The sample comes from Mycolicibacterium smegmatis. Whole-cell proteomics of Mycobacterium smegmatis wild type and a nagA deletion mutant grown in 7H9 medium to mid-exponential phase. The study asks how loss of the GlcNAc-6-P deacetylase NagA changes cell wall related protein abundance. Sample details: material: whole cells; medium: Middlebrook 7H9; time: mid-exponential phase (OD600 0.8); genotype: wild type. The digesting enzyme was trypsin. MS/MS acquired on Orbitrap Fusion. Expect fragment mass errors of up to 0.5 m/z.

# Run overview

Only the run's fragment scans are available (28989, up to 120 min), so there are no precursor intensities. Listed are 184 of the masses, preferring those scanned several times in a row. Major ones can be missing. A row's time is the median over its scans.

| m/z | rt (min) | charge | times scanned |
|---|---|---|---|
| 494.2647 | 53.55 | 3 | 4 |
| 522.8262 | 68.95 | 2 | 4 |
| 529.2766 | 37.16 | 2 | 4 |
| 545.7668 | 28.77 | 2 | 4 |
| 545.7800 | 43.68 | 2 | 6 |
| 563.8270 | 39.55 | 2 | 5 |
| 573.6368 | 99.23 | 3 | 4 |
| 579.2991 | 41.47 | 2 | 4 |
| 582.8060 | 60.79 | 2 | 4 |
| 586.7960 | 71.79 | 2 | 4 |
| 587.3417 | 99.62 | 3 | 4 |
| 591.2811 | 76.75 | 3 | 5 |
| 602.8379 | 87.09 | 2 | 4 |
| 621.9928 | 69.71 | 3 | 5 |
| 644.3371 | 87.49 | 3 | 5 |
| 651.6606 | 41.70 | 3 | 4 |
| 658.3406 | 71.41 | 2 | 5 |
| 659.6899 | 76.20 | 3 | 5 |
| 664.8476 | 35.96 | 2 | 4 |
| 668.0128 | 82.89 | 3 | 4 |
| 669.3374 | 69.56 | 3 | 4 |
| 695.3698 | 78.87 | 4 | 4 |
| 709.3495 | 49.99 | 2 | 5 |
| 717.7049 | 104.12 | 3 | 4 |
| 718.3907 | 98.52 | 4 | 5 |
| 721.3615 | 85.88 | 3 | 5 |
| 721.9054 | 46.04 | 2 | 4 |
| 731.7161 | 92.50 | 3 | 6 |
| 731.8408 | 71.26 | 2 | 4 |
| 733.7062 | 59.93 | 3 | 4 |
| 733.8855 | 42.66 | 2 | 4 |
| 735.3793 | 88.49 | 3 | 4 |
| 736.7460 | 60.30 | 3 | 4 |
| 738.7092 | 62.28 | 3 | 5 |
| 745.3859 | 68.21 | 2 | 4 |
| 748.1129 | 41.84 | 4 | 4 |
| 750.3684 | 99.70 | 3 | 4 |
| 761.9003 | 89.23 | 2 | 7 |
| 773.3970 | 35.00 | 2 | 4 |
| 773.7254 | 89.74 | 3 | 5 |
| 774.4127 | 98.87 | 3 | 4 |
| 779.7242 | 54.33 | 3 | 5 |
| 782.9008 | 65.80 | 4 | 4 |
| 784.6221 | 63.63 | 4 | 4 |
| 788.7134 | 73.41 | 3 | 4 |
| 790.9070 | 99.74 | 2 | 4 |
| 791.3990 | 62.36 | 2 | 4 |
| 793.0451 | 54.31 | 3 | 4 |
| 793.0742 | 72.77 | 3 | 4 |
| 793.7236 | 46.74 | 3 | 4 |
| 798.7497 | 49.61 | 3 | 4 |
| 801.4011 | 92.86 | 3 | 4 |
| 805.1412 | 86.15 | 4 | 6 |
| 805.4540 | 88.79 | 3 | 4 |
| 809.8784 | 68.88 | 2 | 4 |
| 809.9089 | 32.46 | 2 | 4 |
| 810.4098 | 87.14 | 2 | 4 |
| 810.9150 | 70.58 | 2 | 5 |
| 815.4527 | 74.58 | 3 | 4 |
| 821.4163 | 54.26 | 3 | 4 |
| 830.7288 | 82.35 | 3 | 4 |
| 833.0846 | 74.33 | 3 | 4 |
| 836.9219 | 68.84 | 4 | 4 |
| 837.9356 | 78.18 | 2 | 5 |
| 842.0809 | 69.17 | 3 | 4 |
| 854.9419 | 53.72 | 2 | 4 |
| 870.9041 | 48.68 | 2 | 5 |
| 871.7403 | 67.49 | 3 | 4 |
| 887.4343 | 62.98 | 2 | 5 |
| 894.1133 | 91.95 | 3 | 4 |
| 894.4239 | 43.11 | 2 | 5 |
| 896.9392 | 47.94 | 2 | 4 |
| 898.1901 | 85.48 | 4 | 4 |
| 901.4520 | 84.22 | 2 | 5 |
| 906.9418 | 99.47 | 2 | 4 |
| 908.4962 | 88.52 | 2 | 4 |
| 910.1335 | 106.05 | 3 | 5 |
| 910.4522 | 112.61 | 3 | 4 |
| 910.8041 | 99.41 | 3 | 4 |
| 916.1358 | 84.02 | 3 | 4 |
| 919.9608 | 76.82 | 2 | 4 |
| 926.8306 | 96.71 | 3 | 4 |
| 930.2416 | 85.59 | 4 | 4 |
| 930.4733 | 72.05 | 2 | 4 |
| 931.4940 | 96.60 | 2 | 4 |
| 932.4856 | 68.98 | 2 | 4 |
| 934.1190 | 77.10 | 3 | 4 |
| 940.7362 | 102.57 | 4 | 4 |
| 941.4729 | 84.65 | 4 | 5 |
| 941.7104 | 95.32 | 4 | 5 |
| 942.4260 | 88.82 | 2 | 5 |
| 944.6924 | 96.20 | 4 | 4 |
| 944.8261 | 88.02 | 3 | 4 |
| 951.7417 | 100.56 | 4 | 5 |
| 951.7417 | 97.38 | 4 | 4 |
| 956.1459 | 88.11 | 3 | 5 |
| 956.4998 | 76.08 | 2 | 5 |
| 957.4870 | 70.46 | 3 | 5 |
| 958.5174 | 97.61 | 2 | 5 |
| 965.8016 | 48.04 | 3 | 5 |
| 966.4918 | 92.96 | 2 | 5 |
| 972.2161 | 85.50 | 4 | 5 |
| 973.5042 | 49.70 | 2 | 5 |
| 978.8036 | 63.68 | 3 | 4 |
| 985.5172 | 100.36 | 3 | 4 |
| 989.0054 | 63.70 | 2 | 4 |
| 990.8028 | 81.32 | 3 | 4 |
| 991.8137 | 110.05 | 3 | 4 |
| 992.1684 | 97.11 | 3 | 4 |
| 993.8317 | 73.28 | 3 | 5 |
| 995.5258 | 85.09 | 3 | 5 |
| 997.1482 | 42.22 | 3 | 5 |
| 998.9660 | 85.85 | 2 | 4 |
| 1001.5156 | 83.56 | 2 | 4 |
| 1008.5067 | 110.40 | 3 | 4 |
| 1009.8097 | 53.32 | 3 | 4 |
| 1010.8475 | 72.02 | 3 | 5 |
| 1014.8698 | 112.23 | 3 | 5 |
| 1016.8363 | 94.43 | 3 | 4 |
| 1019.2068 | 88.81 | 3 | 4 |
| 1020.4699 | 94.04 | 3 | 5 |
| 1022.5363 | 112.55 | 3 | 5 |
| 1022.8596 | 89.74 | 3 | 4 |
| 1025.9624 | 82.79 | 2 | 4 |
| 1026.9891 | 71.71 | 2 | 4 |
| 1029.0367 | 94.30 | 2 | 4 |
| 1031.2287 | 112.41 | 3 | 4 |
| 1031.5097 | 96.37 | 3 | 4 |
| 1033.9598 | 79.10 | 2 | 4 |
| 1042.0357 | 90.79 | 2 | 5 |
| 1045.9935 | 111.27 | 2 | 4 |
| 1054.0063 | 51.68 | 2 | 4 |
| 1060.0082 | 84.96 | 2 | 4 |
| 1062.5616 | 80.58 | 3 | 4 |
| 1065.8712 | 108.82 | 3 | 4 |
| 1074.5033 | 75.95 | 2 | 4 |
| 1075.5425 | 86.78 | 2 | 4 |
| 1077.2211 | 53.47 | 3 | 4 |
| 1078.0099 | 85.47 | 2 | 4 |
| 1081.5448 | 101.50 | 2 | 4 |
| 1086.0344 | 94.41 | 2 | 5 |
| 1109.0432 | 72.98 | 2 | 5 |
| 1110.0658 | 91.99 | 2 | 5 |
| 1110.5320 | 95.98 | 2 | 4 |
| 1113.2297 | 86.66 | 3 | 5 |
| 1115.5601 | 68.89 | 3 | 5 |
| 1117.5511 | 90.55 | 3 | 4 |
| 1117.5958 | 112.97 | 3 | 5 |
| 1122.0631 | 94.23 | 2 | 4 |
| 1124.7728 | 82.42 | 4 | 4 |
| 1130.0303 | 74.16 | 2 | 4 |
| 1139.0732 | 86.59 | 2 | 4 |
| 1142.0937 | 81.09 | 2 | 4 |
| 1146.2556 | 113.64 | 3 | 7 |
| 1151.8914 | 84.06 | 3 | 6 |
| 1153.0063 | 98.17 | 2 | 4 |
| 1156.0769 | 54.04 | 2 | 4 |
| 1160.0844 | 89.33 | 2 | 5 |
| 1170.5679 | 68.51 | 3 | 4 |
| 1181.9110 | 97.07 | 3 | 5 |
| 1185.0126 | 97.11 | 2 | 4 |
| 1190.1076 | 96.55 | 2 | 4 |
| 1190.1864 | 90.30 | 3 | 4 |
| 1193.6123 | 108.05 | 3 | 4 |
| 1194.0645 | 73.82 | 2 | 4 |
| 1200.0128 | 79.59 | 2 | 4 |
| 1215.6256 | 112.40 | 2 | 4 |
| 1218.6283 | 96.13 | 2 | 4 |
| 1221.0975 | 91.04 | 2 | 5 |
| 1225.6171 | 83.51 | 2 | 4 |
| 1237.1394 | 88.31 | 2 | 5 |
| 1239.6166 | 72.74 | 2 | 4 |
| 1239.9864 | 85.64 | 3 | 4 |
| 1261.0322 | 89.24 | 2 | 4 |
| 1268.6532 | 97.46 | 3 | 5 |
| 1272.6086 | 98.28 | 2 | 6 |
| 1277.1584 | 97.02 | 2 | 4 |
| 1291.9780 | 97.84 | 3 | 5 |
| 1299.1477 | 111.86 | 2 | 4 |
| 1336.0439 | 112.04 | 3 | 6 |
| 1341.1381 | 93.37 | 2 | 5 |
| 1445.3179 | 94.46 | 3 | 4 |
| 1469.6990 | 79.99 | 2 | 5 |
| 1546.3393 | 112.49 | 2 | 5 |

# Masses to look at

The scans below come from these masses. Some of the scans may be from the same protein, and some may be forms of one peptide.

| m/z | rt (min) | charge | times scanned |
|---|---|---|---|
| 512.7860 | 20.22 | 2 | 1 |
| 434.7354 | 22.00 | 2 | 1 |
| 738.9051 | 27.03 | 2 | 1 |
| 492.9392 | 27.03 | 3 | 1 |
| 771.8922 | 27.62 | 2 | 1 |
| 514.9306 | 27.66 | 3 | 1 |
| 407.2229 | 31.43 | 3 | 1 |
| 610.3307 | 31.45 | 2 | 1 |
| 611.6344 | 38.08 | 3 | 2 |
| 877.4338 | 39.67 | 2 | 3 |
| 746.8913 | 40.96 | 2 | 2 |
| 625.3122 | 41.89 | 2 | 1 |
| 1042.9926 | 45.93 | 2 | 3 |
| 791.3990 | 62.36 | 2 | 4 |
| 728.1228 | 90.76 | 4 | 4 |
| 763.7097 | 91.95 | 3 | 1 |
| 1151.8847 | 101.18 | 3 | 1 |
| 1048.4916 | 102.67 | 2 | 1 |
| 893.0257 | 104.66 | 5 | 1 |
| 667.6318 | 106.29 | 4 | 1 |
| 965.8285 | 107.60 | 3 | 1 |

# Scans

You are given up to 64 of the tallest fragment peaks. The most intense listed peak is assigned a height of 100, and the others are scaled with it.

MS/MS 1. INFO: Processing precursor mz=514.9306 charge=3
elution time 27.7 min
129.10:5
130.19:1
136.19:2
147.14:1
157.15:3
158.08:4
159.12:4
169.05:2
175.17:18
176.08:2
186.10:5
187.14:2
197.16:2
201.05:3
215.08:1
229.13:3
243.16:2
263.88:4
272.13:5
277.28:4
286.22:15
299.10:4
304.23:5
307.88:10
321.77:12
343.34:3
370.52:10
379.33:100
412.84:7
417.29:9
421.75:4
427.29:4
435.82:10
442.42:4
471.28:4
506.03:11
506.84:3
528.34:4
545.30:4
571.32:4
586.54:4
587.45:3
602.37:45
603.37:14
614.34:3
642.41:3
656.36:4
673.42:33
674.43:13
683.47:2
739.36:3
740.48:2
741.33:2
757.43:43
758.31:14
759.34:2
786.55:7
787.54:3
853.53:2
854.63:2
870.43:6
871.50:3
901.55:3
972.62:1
ID: HRYNADLAGQIER
Confidence: very strong
Protein: Leucine--tRNA ligase (leuS, A0R7H5)
Assignments: {"imm. Y": 136.19, "y1-18": 157.15, "y1": 175.17, "b3^2+": 229.13, "y2-18 or b4^2+": 286.22, "y2": 304.23, "b5^2+": 321.77, "b6^2+": 379.33, "y3": 417.29, "b7^2+": 435.82, "b8^2+": 471.28, "y4-17": 528.34, "y4": 545.30, "b4": 571.32, "y5": 602.37, "y5 M+1": 603.37, "a5": 614.34, "b5": 642.41, "y6-17": 656.36, "y6": 673.42, "y6 M+1": 674.43, "b6-18": 739.36, "b6": 757.43, "b6 M+1": 758.31, "y7": 786.55, "y7 M+1": 787.54, "b7": 870.43, "b7 M+1": 871.50, "y8": 901.55, "y9": 972.62}

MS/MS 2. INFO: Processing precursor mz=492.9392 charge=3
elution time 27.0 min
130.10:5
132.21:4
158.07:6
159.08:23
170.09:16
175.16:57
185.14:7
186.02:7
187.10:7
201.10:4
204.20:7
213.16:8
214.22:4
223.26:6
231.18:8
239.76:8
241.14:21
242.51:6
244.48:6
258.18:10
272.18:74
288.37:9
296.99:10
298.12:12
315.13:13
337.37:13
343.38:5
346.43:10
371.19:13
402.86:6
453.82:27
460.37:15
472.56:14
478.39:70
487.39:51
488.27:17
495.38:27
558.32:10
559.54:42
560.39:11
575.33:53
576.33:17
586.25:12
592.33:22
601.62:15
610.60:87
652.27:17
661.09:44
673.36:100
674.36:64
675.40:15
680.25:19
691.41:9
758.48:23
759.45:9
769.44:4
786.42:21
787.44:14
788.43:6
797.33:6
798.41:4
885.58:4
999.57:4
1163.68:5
ID: TRTEANIVNFRR
Confidence: very strong
Protein: Leucine--tRNA ligase (leuS, A0R7H5)
Assignments: {"y1-17": 158.07, "y1": 175.16, "y3^2+": 239.76, "b2-17": 241.14, "b2": 258.18, "y4^2+": 296.99, "b6^2+": 337.37, "y5^2+": 346.43, "y6^2+": 402.86, "y3": 478.39, "y8^2+": 495.38, "y4-17": 575.33, "y4-17 M+1": 576.33, "y4": 592.33, "y10^2+": 610.60, "b11^2+": 652.27, "b6": 673.36, "y5": 691.41, "b7-17": 769.44, "b7": 786.42, "b8": 885.58, "b9": 999.57}

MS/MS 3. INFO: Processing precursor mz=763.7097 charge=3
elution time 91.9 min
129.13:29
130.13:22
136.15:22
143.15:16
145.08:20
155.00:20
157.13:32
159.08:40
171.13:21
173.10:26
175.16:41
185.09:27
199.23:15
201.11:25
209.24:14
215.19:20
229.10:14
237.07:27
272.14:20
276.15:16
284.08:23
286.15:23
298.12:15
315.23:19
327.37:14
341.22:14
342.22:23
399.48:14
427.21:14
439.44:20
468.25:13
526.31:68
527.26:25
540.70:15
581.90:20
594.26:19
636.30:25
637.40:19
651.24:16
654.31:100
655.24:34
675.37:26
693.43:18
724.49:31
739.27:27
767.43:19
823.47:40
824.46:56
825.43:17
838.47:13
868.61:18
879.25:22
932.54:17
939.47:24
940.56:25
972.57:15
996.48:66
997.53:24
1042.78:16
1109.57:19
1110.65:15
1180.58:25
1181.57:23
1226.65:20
ID: ATEWVHVELDLGDGLQSYTR
Confidence: very strong
Protein: Leucine--tRNA ligase (leuS, A0R7H5)
Assignments: {"imm. Y": 136.15, "a2": 145.08, "y1-18": 157.13, "imm. W": 159.08, "b2": 173.10, "y1": 175.16, "y2": 276.15, "b3-18": 284.08, "y4": 526.31, "y4 M+1": 527.26, "b10-18^2+": 581.90, "y5-18": 636.30, "y5": 654.31, "y5 M+1": 655.24, "b6 or b13-18^2+": 724.49, "y6": 767.43, "b7": 823.47, "y7": 824.46, "y7 M+1": 825.43, "y8": 939.47, "y9": 996.48, "y9 M+1": 997.53, "y10 or y19^2+": 1109.57, "b10": 1180.58, "b10 M+1": 1181.57}

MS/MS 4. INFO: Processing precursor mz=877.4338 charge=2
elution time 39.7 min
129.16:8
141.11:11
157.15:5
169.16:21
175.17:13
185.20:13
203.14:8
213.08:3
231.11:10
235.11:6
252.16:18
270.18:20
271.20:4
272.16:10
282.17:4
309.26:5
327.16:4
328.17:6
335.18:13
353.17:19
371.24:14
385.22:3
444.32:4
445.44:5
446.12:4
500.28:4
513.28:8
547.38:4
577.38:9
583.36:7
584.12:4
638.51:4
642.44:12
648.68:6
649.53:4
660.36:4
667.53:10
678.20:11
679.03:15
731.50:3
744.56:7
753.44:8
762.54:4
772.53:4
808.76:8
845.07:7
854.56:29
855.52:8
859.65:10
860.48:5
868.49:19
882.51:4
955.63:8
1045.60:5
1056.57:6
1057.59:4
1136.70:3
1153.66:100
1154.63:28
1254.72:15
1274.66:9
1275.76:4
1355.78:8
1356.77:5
ID: TEPATTPTTPDEQIPR
Confidence: very strong
Protein: Leucine--tRNA ligase (leuS, A0R7H5)
Assignments: {"y1-18": 157.15, "y1": 175.17, "a2": 203.14, "b2-18": 213.08, "b2": 231.11, "y2": 272.16, "b3": 328.17, "a4": 371.24, "y3": 385.22, "b5": 500.28, "y4": 513.28, "y10^2+": 577.38, "b6-18": 583.36, "y5": 642.44, "y14-18^2+": 753.44, "y14^2+": 762.54, "y7": 854.56, "y7 M+1": 855.52, "prec-18^2+": 868.49, "b9-18": 882.51, "y8": 955.63, "y9": 1056.57, "y9 M+1": 1057.59, "y10-17": 1136.70, "y10": 1153.66, "y10 M+1": 1154.63, "y11": 1254.72, "y12": 1355.78, "y12 M+1": 1356.77}

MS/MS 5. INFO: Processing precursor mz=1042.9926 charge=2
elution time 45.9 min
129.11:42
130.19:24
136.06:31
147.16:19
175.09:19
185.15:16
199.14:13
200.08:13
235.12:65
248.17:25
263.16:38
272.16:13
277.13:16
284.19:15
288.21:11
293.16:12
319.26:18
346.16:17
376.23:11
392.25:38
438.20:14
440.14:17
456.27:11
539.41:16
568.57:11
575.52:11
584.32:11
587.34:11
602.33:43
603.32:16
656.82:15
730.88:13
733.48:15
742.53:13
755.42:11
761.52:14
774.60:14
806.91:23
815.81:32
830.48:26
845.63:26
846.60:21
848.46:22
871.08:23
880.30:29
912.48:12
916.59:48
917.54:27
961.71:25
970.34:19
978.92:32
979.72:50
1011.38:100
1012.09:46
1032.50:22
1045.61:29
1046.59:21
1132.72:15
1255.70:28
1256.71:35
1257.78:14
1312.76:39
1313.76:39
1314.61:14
ID: VYEM[+15.9949]SM[+15.9949]GPLEASRPWATK
Confidence: very strong
Protein: Leucine--tRNA ligase (leuS, A0R7H5)
Assignments: {"y1-18": 129.11, "imm. Y": 136.06, "y1": 147.16, "a2": 235.12, "y2": 248.17, "b2": 263.16, "y3": 319.26, "b3": 392.25, "b4": 539.41, "y5": 602.33, "y5 M+1": 603.32, "y12^2+": 656.82, "b13^2+": 742.53, "b6-18": 755.42, "b7": 830.48, "y7": 845.63, "y8": 916.59, "y8 M+1": 917.54, "y9": 1045.61, "y9 M+1": 1046.59, "y11": 1255.70, "y12": 1312.76, "y12 M+1": 1313.76}

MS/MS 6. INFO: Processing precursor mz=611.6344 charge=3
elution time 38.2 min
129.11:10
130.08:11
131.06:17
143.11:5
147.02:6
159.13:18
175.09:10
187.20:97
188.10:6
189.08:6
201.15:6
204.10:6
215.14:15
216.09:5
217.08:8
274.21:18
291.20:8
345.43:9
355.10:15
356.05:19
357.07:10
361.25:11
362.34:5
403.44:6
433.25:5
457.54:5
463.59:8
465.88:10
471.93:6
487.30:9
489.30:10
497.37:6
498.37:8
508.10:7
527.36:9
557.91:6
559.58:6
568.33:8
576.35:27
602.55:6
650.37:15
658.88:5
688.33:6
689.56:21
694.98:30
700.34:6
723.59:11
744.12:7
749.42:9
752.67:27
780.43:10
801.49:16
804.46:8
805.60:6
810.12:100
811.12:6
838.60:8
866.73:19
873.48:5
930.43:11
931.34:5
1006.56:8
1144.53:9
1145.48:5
ID: TLDDGRNWADLSKGER
Confidence: very strong
Protein: Leucine--tRNA ligase (leuS, A0R7H5)
Assignments: {"imm. W": 159.13, "y1": 175.09, "a2": 187.20, "b2": 215.14, "y6^2+": 345.43, "y3": 361.25, "y4": 489.30, "y5": 576.35, "y6": 689.56, "y12^2+": 694.98, "y13^2+": 752.67, "y7": 804.46, "y14^2+": 810.12, "y15^2+": 866.73, "b10": 1144.53, "b10 M+1": 1145.48}

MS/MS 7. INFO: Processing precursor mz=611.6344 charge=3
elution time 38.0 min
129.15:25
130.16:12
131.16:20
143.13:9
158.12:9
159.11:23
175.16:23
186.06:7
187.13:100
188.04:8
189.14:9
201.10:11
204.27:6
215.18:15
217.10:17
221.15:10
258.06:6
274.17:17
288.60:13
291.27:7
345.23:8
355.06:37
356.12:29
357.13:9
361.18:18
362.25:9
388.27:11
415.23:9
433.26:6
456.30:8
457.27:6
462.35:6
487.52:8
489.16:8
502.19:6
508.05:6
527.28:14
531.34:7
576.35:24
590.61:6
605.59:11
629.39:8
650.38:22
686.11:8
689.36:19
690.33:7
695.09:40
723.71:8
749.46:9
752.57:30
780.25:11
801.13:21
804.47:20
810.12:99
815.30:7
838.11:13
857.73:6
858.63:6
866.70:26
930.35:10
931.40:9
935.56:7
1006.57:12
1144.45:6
The same precursor as scan 6 and at about the same time. Recurring here: scan 6's y5, y6, y6^2+, y7, y12^2+, y13^2+, y14^2+ and y15^2+.
ID: TLDDGRNWADLSKGER
Confidence: very strong
Protein: Leucine--tRNA ligase (leuS, A0R7H5)
Assignments: {"y1-17": 158.12, "imm. W": 159.11, "y1": 175.16, "a2": 187.13, "b2": 215.18, "y6^2+": 345.23, "y3": 361.18, "b5": 502.19, "y9^2+": 531.34, "y5": 576.35, "b11^2+": 629.39, "y12-18^2+": 686.11, "y6": 689.36, "y6 M+1": 690.33, "y12^2+": 695.09, "y13^2+": 752.57, "y14-18^2+": 801.13, "y7": 804.47, "y14^2+": 810.12, "y15^2+": 866.70, "b10": 1144.45}

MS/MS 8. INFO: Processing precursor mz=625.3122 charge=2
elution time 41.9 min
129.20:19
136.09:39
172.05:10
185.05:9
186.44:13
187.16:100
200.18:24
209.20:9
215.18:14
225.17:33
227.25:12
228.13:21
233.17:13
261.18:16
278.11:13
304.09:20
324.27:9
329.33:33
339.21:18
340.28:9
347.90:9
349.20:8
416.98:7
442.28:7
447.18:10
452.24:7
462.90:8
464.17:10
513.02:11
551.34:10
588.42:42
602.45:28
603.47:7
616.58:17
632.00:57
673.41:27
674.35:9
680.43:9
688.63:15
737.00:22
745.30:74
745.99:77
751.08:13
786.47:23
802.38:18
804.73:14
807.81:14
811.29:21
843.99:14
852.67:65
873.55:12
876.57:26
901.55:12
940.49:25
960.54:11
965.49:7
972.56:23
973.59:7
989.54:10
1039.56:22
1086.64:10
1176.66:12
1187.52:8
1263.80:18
Compared with scan 1, this peptide measures about 293.16 Da lighter. Shared peaks include scan 1's y2, y5, y6, y7, y8 and y9. Shifted by that mass: scan 1's b4 to 278.11 (b2 here), b5 to 349.20 (b3 here), b6 to 464.17 (b4 here).
ID: YNADLAGQIER
Confidence: very strong
Protein: Leucine--tRNA ligase (leuS, A0R7H5)
Assignments: {"b2-17": 261.18, "b2": 278.11, "y2": 304.09, "b3": 349.20, "y8-18^2+": 442.28, "b4-17": 447.18, "b4": 464.17, "y5": 602.45, "y5 M+1": 603.47, "prec-18^2+": 616.58, "y6": 673.41, "y6 M+1": 674.35, "y7": 786.47, "y8": 901.55, "y9": 972.56, "y9 M+1": 973.59, "y10": 1086.64}

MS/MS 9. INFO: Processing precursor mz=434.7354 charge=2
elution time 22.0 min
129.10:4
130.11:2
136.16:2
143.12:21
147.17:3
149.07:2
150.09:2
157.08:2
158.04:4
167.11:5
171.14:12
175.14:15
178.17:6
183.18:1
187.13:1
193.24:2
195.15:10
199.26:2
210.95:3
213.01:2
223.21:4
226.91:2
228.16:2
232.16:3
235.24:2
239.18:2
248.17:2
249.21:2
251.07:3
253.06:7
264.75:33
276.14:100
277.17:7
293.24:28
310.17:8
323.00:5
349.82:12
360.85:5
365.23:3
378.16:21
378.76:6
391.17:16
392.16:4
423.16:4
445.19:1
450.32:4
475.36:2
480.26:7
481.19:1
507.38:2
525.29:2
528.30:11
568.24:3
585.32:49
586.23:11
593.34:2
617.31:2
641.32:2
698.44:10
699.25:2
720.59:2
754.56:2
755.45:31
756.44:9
ID: LGLGHDTR
Confidence: very strong
Protein: Leucine--tRNA ligase (leuS, A0R7H5)
Assignments: {"a2": 143.12, "y1-18": 157.08, "y1-17": 158.04, "b2": 171.14, "y1": 175.14, "y4^2+": 264.75, "y2": 276.14, "y5^2+": 293.24, "y6^2+": 349.82, "y7^2+": 378.16, "y3": 391.17, "y3 M+1": 392.16, "a5": 450.32, "y4": 528.30, "y5-17": 568.24, "y5": 585.32, "y5 M+1": 586.23, "b6": 593.34, "y6": 698.44, "y6 M+1": 699.25, "y7": 755.45, "y7 M+1": 756.44}

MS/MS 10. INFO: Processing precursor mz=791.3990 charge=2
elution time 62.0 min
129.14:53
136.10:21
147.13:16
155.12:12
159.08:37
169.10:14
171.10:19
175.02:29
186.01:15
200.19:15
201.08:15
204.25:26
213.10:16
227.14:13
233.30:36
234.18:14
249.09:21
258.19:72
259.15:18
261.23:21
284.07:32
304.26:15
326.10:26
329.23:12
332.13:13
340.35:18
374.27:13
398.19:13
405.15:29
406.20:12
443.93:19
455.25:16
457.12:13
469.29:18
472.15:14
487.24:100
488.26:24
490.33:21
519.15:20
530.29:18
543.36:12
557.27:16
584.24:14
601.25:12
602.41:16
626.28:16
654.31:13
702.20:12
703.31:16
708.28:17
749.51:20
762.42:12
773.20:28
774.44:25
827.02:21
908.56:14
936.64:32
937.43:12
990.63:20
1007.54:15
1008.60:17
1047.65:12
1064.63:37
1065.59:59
ID: TGVFLGAYATNPADGK
Confidence: very strong
Protein: Leucine--tRNA ligase (leuS, A0R7H5)
Assignments: {"y1-18": 129.14, "imm. Y": 136.10, "y1": 147.13, "b2": 159.08, "y2": 204.25, "b3": 258.19, "b4": 405.15, "y5": 487.24, "y5 M+1": 488.26, "a5": 490.33, "b6-18": 557.27, "y6-17": 584.24, "y6": 601.25, "y7": 702.20, "y9": 936.64, "y10": 1007.54, "y11": 1064.63}

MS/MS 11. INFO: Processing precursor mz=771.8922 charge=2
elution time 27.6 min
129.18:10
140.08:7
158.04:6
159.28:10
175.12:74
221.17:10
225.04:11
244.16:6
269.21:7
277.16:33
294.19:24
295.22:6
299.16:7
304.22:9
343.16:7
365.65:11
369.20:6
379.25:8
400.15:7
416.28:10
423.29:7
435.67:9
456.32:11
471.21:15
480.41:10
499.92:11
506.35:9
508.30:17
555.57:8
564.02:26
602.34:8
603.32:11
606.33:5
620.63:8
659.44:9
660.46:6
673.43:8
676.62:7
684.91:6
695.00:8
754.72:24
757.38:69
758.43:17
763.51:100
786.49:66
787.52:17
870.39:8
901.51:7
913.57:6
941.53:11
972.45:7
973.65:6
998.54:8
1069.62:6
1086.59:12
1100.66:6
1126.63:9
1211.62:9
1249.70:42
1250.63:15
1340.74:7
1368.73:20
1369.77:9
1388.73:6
The same neutral mass as scan 1, in a different charge state and at about the same time. The peaks in common include scan 1's b7, y1, y2, y5, y6, y7, y8 and y9.
ID: HRYNADLAGQIER
Confidence: very strong
Protein: Leucine--tRNA ligase (leuS, A0R7H5)
Assignments: {"y1-17": 158.04, "y1": 175.12, "b2-17": 277.16, "b2": 294.19, "y2": 304.22, "b6^2+": 379.25, "b9^2+": 499.92, "b10^2+": 564.02, "y5": 602.34, "b11^2+": 620.63, "y6": 673.43, "b12^2+": 684.91, "b6": 757.38, "b6 M+1": 758.43, "y7": 786.49, "y7 M+1": 787.52, "b7": 870.39, "y8": 901.51, "a8": 913.57, "b8": 941.53, "y9": 972.45, "b9": 998.54, "y10-17": 1069.62, "y10": 1086.59, "b10": 1126.63, "a11": 1211.62, "y11": 1249.70, "y11 M+1": 1250.63, "a12": 1340.74, "b12": 1368.73, "b12 M+1": 1369.77, "y12-17": 1388.73}

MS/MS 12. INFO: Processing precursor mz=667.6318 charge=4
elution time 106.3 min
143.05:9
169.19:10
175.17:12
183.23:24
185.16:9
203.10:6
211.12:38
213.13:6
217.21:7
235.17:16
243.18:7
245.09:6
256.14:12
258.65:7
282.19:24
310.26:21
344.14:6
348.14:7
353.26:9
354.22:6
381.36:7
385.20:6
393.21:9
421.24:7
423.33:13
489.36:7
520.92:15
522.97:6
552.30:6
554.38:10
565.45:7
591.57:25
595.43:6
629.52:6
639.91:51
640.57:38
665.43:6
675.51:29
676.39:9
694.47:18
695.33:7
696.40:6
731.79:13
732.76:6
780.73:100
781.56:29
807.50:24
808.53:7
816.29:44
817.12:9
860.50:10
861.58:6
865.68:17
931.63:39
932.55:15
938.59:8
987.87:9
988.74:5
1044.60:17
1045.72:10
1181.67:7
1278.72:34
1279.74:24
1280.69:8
ID: AAIEPLVLMVAPLAPHLAEELWKR
Confidence: very strong
Protein: Leucine--tRNA ligase (leuS, A0R7H5)
Assignments: {"b2": 143.05, "y1": 175.17, "y3^2+": 245.09, "b3": 256.14, "b4": 385.20, "y3": 489.36, "y13^3+": 520.92, "y8^2+": 522.97, "y9^2+": 591.57, "b6": 595.43, "y10^2+": 639.91, "y11^2+": 675.51, "b7": 694.47, "b7 M+1": 695.33, "y12^2+": 731.79, "y13^2+": 780.73, "b8": 807.50, "b8 M+1": 808.53, "y14^2+": 816.29, "y6": 860.50, "y6 M+1": 861.58, "y15^2+": 865.68, "y7": 931.63, "y7 M+1": 932.55, "b9": 938.59, "y17^2+": 987.87, "y8": 1044.60, "y8 M+1": 1045.72, "y9": 1181.67, "y10": 1278.72, "y10 M+1": 1279.74}

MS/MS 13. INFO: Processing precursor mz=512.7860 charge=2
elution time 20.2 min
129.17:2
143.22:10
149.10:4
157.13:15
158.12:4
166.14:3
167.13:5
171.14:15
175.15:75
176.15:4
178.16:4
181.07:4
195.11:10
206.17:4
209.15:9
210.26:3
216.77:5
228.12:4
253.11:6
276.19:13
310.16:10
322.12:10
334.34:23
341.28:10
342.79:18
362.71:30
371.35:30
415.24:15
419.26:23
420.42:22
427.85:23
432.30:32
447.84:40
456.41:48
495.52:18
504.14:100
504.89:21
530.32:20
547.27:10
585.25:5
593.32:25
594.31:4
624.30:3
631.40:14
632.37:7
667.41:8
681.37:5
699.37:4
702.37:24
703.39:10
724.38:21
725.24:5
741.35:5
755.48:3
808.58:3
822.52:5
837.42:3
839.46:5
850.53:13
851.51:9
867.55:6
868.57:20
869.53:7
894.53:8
Against scan 9, the neutral mass is about 156.10 Da heavier. Recurring here: scan 9's b2, b6 and y1. Moved by the same mass, divided by the ion's charge: that scan's y2 to 432.30 (y3 here), y3 to 547.27 (y4 here), y4^2+ to 342.79 (y5^2+ here), y5 to 741.35 (y6 here), y5^2+ to 371.35 (y6^2+ here).
ID: LGLGHDTRR
Confidence: very strong
Protein: Leucine--tRNA ligase (leuS, A0R7H5)
Assignments: {"a2": 143.22, "y1-18": 157.13, "b2": 171.14, "y1": 175.15, "b4": 341.28, "y5^2+": 342.79, "y6^2+": 371.35, "y3-17": 415.24, "y7^2+": 427.85, "y3": 432.30, "y8^2+": 456.41, "prec-18^2+": 504.14, "y4-17": 530.32, "y4": 547.27, "b6": 593.32, "b6 M+1": 594.31, "y6-17": 724.38, "y6-17 M+1": 725.24, "y6": 741.35, "a8": 822.52, "y7-17": 837.42, "b8": 850.53, "b8 M+1": 851.51, "y8-17": 894.53}

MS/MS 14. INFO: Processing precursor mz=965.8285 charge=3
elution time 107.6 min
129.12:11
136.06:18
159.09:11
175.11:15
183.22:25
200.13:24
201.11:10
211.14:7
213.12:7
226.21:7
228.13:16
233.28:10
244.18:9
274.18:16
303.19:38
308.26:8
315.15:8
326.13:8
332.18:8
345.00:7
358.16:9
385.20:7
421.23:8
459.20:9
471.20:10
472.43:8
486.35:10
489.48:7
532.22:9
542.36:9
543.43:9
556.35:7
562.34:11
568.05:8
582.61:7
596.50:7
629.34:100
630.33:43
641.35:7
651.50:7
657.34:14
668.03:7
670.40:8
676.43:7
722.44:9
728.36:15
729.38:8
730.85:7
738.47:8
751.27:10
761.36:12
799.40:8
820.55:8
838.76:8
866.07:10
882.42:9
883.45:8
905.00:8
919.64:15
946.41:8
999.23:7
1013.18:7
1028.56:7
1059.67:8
ID: QVPIFIADYVLAGYGTGAIM[+15.9949]AVPGGDQR
Confidence: strong
Protein: Leucine--tRNA ligase (leuS, A0R7H5)
Assignments: {"imm. Y": 136.06, "y1": 175.11, "a2": 200.13, "b2-17": 211.14, "b2": 228.13, "y2": 303.19, "y6^2+": 315.15, "b4-17": 421.23, "y5": 532.22, "y6": 629.34, "y6 M+1": 630.33, "a6": 670.40, "y7": 728.36, "y7 M+1": 729.38, "y8": 799.40, "y9": 946.41, "y10": 1059.67}

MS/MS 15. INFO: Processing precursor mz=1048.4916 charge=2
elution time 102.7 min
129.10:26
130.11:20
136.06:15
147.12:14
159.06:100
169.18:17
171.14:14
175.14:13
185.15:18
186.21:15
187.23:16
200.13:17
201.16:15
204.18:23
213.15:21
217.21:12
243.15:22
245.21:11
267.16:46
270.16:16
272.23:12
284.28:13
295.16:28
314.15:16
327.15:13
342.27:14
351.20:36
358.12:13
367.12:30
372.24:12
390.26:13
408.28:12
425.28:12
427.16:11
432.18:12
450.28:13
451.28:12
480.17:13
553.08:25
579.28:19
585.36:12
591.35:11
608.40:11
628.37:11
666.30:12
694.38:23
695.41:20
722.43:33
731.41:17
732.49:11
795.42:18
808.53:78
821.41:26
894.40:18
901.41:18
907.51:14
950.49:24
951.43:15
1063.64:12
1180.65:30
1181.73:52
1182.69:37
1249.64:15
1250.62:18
ID: FFWPGPDGEIEVNQEFGK
Confidence: very strong
Protein: Leucine--tRNA ligase (leuS, A0R7H5)
Assignments: {"y1-18": 129.10, "y1": 147.12, "imm. W": 159.06, "y2": 204.18, "a2": 267.16, "b2": 295.16, "y3": 351.20, "y4": 480.17, "y5-17": 591.35, "y5": 608.40, "y6": 722.43, "y13^2+": 731.41, "y15^2+": 808.53, "y7": 821.41, "y16^2+": 901.41, "y8": 950.49, "y8 M+1": 951.43, "y9": 1063.64, "y11": 1249.64}

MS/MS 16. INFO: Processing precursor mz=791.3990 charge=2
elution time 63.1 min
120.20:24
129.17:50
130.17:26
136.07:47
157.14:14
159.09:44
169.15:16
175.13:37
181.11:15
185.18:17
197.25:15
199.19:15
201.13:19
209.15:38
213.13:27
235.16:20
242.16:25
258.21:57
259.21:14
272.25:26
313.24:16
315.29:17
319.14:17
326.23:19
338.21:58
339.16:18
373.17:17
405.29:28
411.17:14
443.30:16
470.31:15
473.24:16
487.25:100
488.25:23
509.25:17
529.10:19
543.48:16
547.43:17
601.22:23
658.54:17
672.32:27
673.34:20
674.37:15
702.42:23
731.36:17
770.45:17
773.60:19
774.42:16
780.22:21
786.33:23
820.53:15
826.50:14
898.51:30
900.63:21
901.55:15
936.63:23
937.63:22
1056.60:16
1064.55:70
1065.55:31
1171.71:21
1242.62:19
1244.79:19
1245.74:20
The same precursor as scan 10. Recurring here: scan 10's b2, b3, b4, y5, y6, y7, y9 and y11.
ID: TGVFLGAYATNPADGK
Confidence: very strong
Protein: Leucine--tRNA ligase (leuS, A0R7H5)
Assignments: {"imm. F": 120.20, "y1-18": 129.17, "imm. Y": 136.07, "b2": 159.09, "b3": 258.21, "y3": 319.14, "b4": 405.29, "y5-17": 470.31, "y5": 487.25, "y5 M+1": 488.25, "a6": 547.43, "y6": 601.22, "y7": 702.42, "y9": 936.63, "y11": 1064.55, "y11 M+1": 1065.55, "b13-18": 1245.74}

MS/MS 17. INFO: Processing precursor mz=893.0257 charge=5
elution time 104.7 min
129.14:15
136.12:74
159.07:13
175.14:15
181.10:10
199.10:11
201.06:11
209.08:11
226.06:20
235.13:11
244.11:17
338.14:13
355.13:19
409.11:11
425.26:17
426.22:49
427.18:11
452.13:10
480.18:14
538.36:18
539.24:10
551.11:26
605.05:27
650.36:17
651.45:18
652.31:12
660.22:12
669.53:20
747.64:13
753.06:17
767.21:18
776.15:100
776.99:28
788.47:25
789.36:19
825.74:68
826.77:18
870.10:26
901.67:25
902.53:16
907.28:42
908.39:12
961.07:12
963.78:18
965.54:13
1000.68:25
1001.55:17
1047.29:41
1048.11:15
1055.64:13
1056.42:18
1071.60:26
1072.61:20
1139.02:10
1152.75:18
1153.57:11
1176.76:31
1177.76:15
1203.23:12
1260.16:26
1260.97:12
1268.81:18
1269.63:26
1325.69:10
ID: ENEAYWMGPRPDEHGPEDPGGVDLYVGGVEHAVLHLLYSR
Confidence: strong
Protein: Leucine--tRNA ligase (leuS, A0R7H5)
Assignments: {"imm. Y": 136.12, "imm. W": 159.07, "y1": 175.14, "b2-18": 226.06, "b2": 244.11, "b3-18": 355.13, "y3": 425.26, "b4-18": 426.22, "y4": 538.36, "y10^2+": 605.05, "y5": 651.45, "y11^2+": 669.53, "y13^2+": 747.64, "y14^2+": 776.15, "y6": 788.47, "y15^2+": 825.74, "y7": 901.67, "y7 M+1": 902.53, "y16^2+": 907.28, "y17^2+": 963.78, "y8": 1000.68, "y8 M+1": 1001.55, "y9": 1071.60, "y9 M+1": 1072.61, "b21-18^2+": 1152.75, "b23^2+": 1268.81}

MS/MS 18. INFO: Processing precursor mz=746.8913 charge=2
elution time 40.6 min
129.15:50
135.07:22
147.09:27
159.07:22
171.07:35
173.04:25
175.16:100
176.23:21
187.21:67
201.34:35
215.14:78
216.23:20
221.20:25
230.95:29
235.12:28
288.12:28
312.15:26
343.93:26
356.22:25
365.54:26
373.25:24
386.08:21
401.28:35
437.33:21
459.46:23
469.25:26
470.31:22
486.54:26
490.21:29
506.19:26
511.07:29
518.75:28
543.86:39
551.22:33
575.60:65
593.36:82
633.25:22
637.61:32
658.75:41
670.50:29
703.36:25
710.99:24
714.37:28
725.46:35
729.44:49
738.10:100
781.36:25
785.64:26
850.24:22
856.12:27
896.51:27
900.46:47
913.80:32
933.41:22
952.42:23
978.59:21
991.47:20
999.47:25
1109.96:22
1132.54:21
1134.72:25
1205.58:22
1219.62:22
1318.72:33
ID: TIEGVREDYAALR
Confidence: very strong
Protein: Leucine--tRNA ligase (leuS, A0R7H5)
Assignments: {"y1": 175.16, "a2": 187.21, "b2": 215.14, "y2": 288.12, "a4": 373.25, "b4": 401.28, "y10^2+": 575.60, "y5": 593.36, "prec-18^2+": 738.10, "b8": 900.46, "y10-17": 1132.54, "b11": 1205.58, "b12": 1318.72}

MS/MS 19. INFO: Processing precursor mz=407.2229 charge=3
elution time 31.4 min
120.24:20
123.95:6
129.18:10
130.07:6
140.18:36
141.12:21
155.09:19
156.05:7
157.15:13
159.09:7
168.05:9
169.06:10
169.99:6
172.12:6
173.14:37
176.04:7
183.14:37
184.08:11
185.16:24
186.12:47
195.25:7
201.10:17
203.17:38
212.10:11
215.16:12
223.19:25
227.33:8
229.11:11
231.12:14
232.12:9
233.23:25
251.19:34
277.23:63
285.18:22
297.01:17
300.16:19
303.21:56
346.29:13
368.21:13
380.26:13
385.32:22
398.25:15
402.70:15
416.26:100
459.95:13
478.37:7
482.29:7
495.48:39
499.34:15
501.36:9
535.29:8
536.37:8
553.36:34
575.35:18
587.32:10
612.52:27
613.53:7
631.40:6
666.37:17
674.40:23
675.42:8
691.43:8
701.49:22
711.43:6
Against scan 2, this peptide measures about 257.15 Da lighter. Shared peaks include scan 2's y3, y5, y5^2+, y6^2+ and y8^2+. Moved by the same mass: scan 2's b6 to 416.26 (b4 here).
ID: TEANIVNFRR
Confidence: very strong
Protein: Leucine--tRNA ligase (leuS, A0R7H5)
Assignments: {"imm. F": 120.24, "a2": 203.17, "b2": 231.12, "y5^2+": 346.29, "b4-18": 398.25, "y6^2+": 402.70, "b4": 416.26, "y7^2+": 459.95, "y3": 478.37, "y8^2+": 495.48, "y4-17": 575.35, "y5": 691.43}

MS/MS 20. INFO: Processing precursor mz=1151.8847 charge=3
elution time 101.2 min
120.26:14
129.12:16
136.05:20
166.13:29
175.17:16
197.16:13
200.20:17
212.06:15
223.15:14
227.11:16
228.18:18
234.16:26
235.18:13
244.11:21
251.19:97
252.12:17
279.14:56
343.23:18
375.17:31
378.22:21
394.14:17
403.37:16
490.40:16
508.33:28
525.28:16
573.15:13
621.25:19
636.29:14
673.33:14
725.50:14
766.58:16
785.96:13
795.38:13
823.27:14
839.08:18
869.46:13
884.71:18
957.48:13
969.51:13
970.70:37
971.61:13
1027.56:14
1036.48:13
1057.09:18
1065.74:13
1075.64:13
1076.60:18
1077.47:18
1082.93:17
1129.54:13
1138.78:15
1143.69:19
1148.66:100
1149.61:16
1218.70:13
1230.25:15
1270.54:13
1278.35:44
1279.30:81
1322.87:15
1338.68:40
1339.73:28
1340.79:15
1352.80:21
ID: MFVQDMFPYPSGDGLHVGHPLGYIATDVYAR
Confidence: strong
Protein: Leucine--tRNA ligase (leuS, A0R7H5)
Assignments: {"imm. Y": 136.05, "y1": 175.17, "y2-18": 228.18, "a2": 251.19, "b2": 279.14, "b3": 378.22, "y4": 508.33, "b5": 621.25, "y7": 795.38, "y19^2+": 1027.56, "y24^2+": 1278.35, "y12": 1338.68, "y12 M+1": 1339.73}

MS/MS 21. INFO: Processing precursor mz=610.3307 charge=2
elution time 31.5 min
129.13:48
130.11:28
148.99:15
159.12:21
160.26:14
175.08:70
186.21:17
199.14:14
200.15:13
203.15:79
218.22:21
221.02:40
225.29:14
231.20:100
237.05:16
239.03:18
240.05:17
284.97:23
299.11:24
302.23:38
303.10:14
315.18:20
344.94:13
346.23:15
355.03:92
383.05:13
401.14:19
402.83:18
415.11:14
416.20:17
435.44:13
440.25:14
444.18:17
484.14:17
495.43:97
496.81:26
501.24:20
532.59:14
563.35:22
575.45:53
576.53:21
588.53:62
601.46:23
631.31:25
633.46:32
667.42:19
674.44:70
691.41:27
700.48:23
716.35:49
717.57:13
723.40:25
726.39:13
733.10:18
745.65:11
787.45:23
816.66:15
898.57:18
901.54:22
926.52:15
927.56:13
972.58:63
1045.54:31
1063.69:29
The same neutral mass as scan 19, in a different charge state and at about the same time. The peaks in common include scan 19's b2, b4, y5, y5^2+, y6^2+ and y8^2+.
ID: TEANIVNFRR
Confidence: very strong
Protein: Leucine--tRNA ligase (leuS, A0R7H5)
Assignments: {"y1": 175.08, "a2": 203.15, "b2": 231.20, "b3": 302.23, "y5^2+": 346.23, "y6^2+": 402.83, "b4": 416.20, "y8^2+": 495.43, "a5": 501.24, "prec-18^2+": 601.46, "y5": 691.41, "y6-17": 787.45, "y7-17": 901.54, "y8-17": 972.58, "b9": 1045.54}

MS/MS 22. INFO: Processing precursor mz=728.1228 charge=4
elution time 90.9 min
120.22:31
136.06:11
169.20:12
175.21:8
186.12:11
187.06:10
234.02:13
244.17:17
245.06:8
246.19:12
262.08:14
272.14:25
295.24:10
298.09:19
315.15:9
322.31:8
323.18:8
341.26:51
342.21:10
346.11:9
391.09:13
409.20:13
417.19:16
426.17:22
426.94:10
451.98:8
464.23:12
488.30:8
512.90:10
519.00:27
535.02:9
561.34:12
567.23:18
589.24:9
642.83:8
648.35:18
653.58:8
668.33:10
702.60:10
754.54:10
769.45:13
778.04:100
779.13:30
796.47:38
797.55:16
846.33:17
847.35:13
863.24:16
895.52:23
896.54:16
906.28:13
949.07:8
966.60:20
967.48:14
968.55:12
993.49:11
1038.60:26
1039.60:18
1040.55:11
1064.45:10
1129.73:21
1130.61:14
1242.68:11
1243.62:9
ID: NVLHALGFDAFGLPAEQYAVQTGTHPR
Confidence: very strong
Protein: Leucine--tRNA ligase (leuS, A0R7H5)
Assignments: {"imm. F": 120.22, "imm. Y": 136.06, "y1": 175.21, "a2": 186.12, "y2": 272.14, "y3": 409.20, "b4": 464.23, "y5": 567.23, "b6": 648.35, "y6": 668.33, "y14^2+": 778.04, "y7": 796.47, "y7 M+1": 797.55, "y16^2+": 863.24, "y8": 895.52, "y8 M+1": 896.54, "y9": 966.60, "b10": 1038.60, "b10 M+1": 1039.60, "y10": 1129.73, "y10 M+1": 1130.61, "b12": 1242.68, "b12 M+1": 1243.62}

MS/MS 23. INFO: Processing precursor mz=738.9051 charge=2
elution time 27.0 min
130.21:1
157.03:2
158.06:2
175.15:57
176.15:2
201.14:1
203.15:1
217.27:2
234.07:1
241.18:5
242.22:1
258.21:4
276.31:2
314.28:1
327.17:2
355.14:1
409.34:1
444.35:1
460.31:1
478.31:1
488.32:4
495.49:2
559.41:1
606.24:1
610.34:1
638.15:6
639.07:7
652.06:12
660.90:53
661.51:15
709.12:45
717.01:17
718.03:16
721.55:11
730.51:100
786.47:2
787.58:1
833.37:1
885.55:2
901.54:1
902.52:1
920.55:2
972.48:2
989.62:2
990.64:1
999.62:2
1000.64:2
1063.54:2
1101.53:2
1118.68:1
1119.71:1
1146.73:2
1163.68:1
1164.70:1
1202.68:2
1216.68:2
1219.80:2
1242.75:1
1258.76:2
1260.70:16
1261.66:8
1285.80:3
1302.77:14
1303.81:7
Same neutral mass as scan 2, at another charge and at about the same time. Recurring here: that scan's b2, b7, b8, b9, b11^2+ and y1.
ID: TRTEANIVNFRR
Confidence: very strong
Protein: Leucine--tRNA ligase (leuS, A0R7H5)
Assignments: {"y1-17": 158.06, "y1": 175.15, "b2-17": 241.18, "b2": 258.21, "b4": 488.32, "b11^2+": 652.06, "b7": 786.47, "b8": 885.55, "y8": 989.62, "y8 M+1": 990.64, "b9": 999.62, "b11-17": 1285.80, "b11": 1302.77, "b11 M+1": 1303.81}

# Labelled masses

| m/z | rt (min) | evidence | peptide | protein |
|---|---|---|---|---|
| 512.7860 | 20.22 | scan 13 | LGLGHDTRR | leuS |
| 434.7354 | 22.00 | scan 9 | LGLGHDTR | leuS |
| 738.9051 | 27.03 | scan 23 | TRTEANIVNFRR | leuS |
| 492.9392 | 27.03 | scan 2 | TRTEANIVNFRR | leuS |
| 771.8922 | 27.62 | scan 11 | HRYNADLAGQIER | leuS |
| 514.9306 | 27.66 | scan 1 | HRYNADLAGQIER | leuS |
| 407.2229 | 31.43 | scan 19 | TEANIVNFRR | leuS |
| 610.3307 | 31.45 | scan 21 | TEANIVNFRR | leuS |
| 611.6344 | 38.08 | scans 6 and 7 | TLDDGRNWADLSKGER | leuS |
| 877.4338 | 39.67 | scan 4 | TEPATTPTTPDEQIPR | leuS |
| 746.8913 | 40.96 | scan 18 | TIEGVREDYAALR | leuS |
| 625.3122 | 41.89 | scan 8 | YNADLAGQIER | leuS |
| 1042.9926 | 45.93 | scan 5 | VYEM[+15.9949]SM[+15.9949]GPLEASRPWATK | leuS |
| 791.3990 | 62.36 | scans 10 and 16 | TGVFLGAYATNPADGK | leuS |
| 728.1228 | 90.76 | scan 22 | NVLHALGFDAFGLPAEQYAVQTGTHPR | leuS |
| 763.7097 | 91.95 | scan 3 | ATEWVHVELDLGDGLQSYTR | leuS |
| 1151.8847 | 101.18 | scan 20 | MFVQDMFPYPSGDGLHVGHPLGYIATDVYAR | leuS |
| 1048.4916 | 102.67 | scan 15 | FFWPGPDGEIEVNQEFGK | leuS |
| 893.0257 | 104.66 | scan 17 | ENEAYWMGPRPDEHGPEDPGGVDLYVGGVEHAVLHLLYSR | leuS |
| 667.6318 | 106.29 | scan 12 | AAIEPLVLMVAPLAPHLAEELWKR | leuS |
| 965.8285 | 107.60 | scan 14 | QVPIFIADYVLAGYGTGAIM[+15.9949]AVPGGDQR | leuS |

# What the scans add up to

- Scans 1, 2, 3, 4, 5, 6, 7, 8, 9, 10, 11, 12, 13, 14, 15, 16, 17, 18, 19, 20, 21, 22 and 23: 18 peptides of Leucine--tRNA ligase (leuS, A0R7H5). These scans cover residues 2-30, 64-94, 102-140, 145-153, 201-216, 392-435, 567-586, 617-656, 708-725, 750-767, 810-822 and 846-869 of its 953 residues.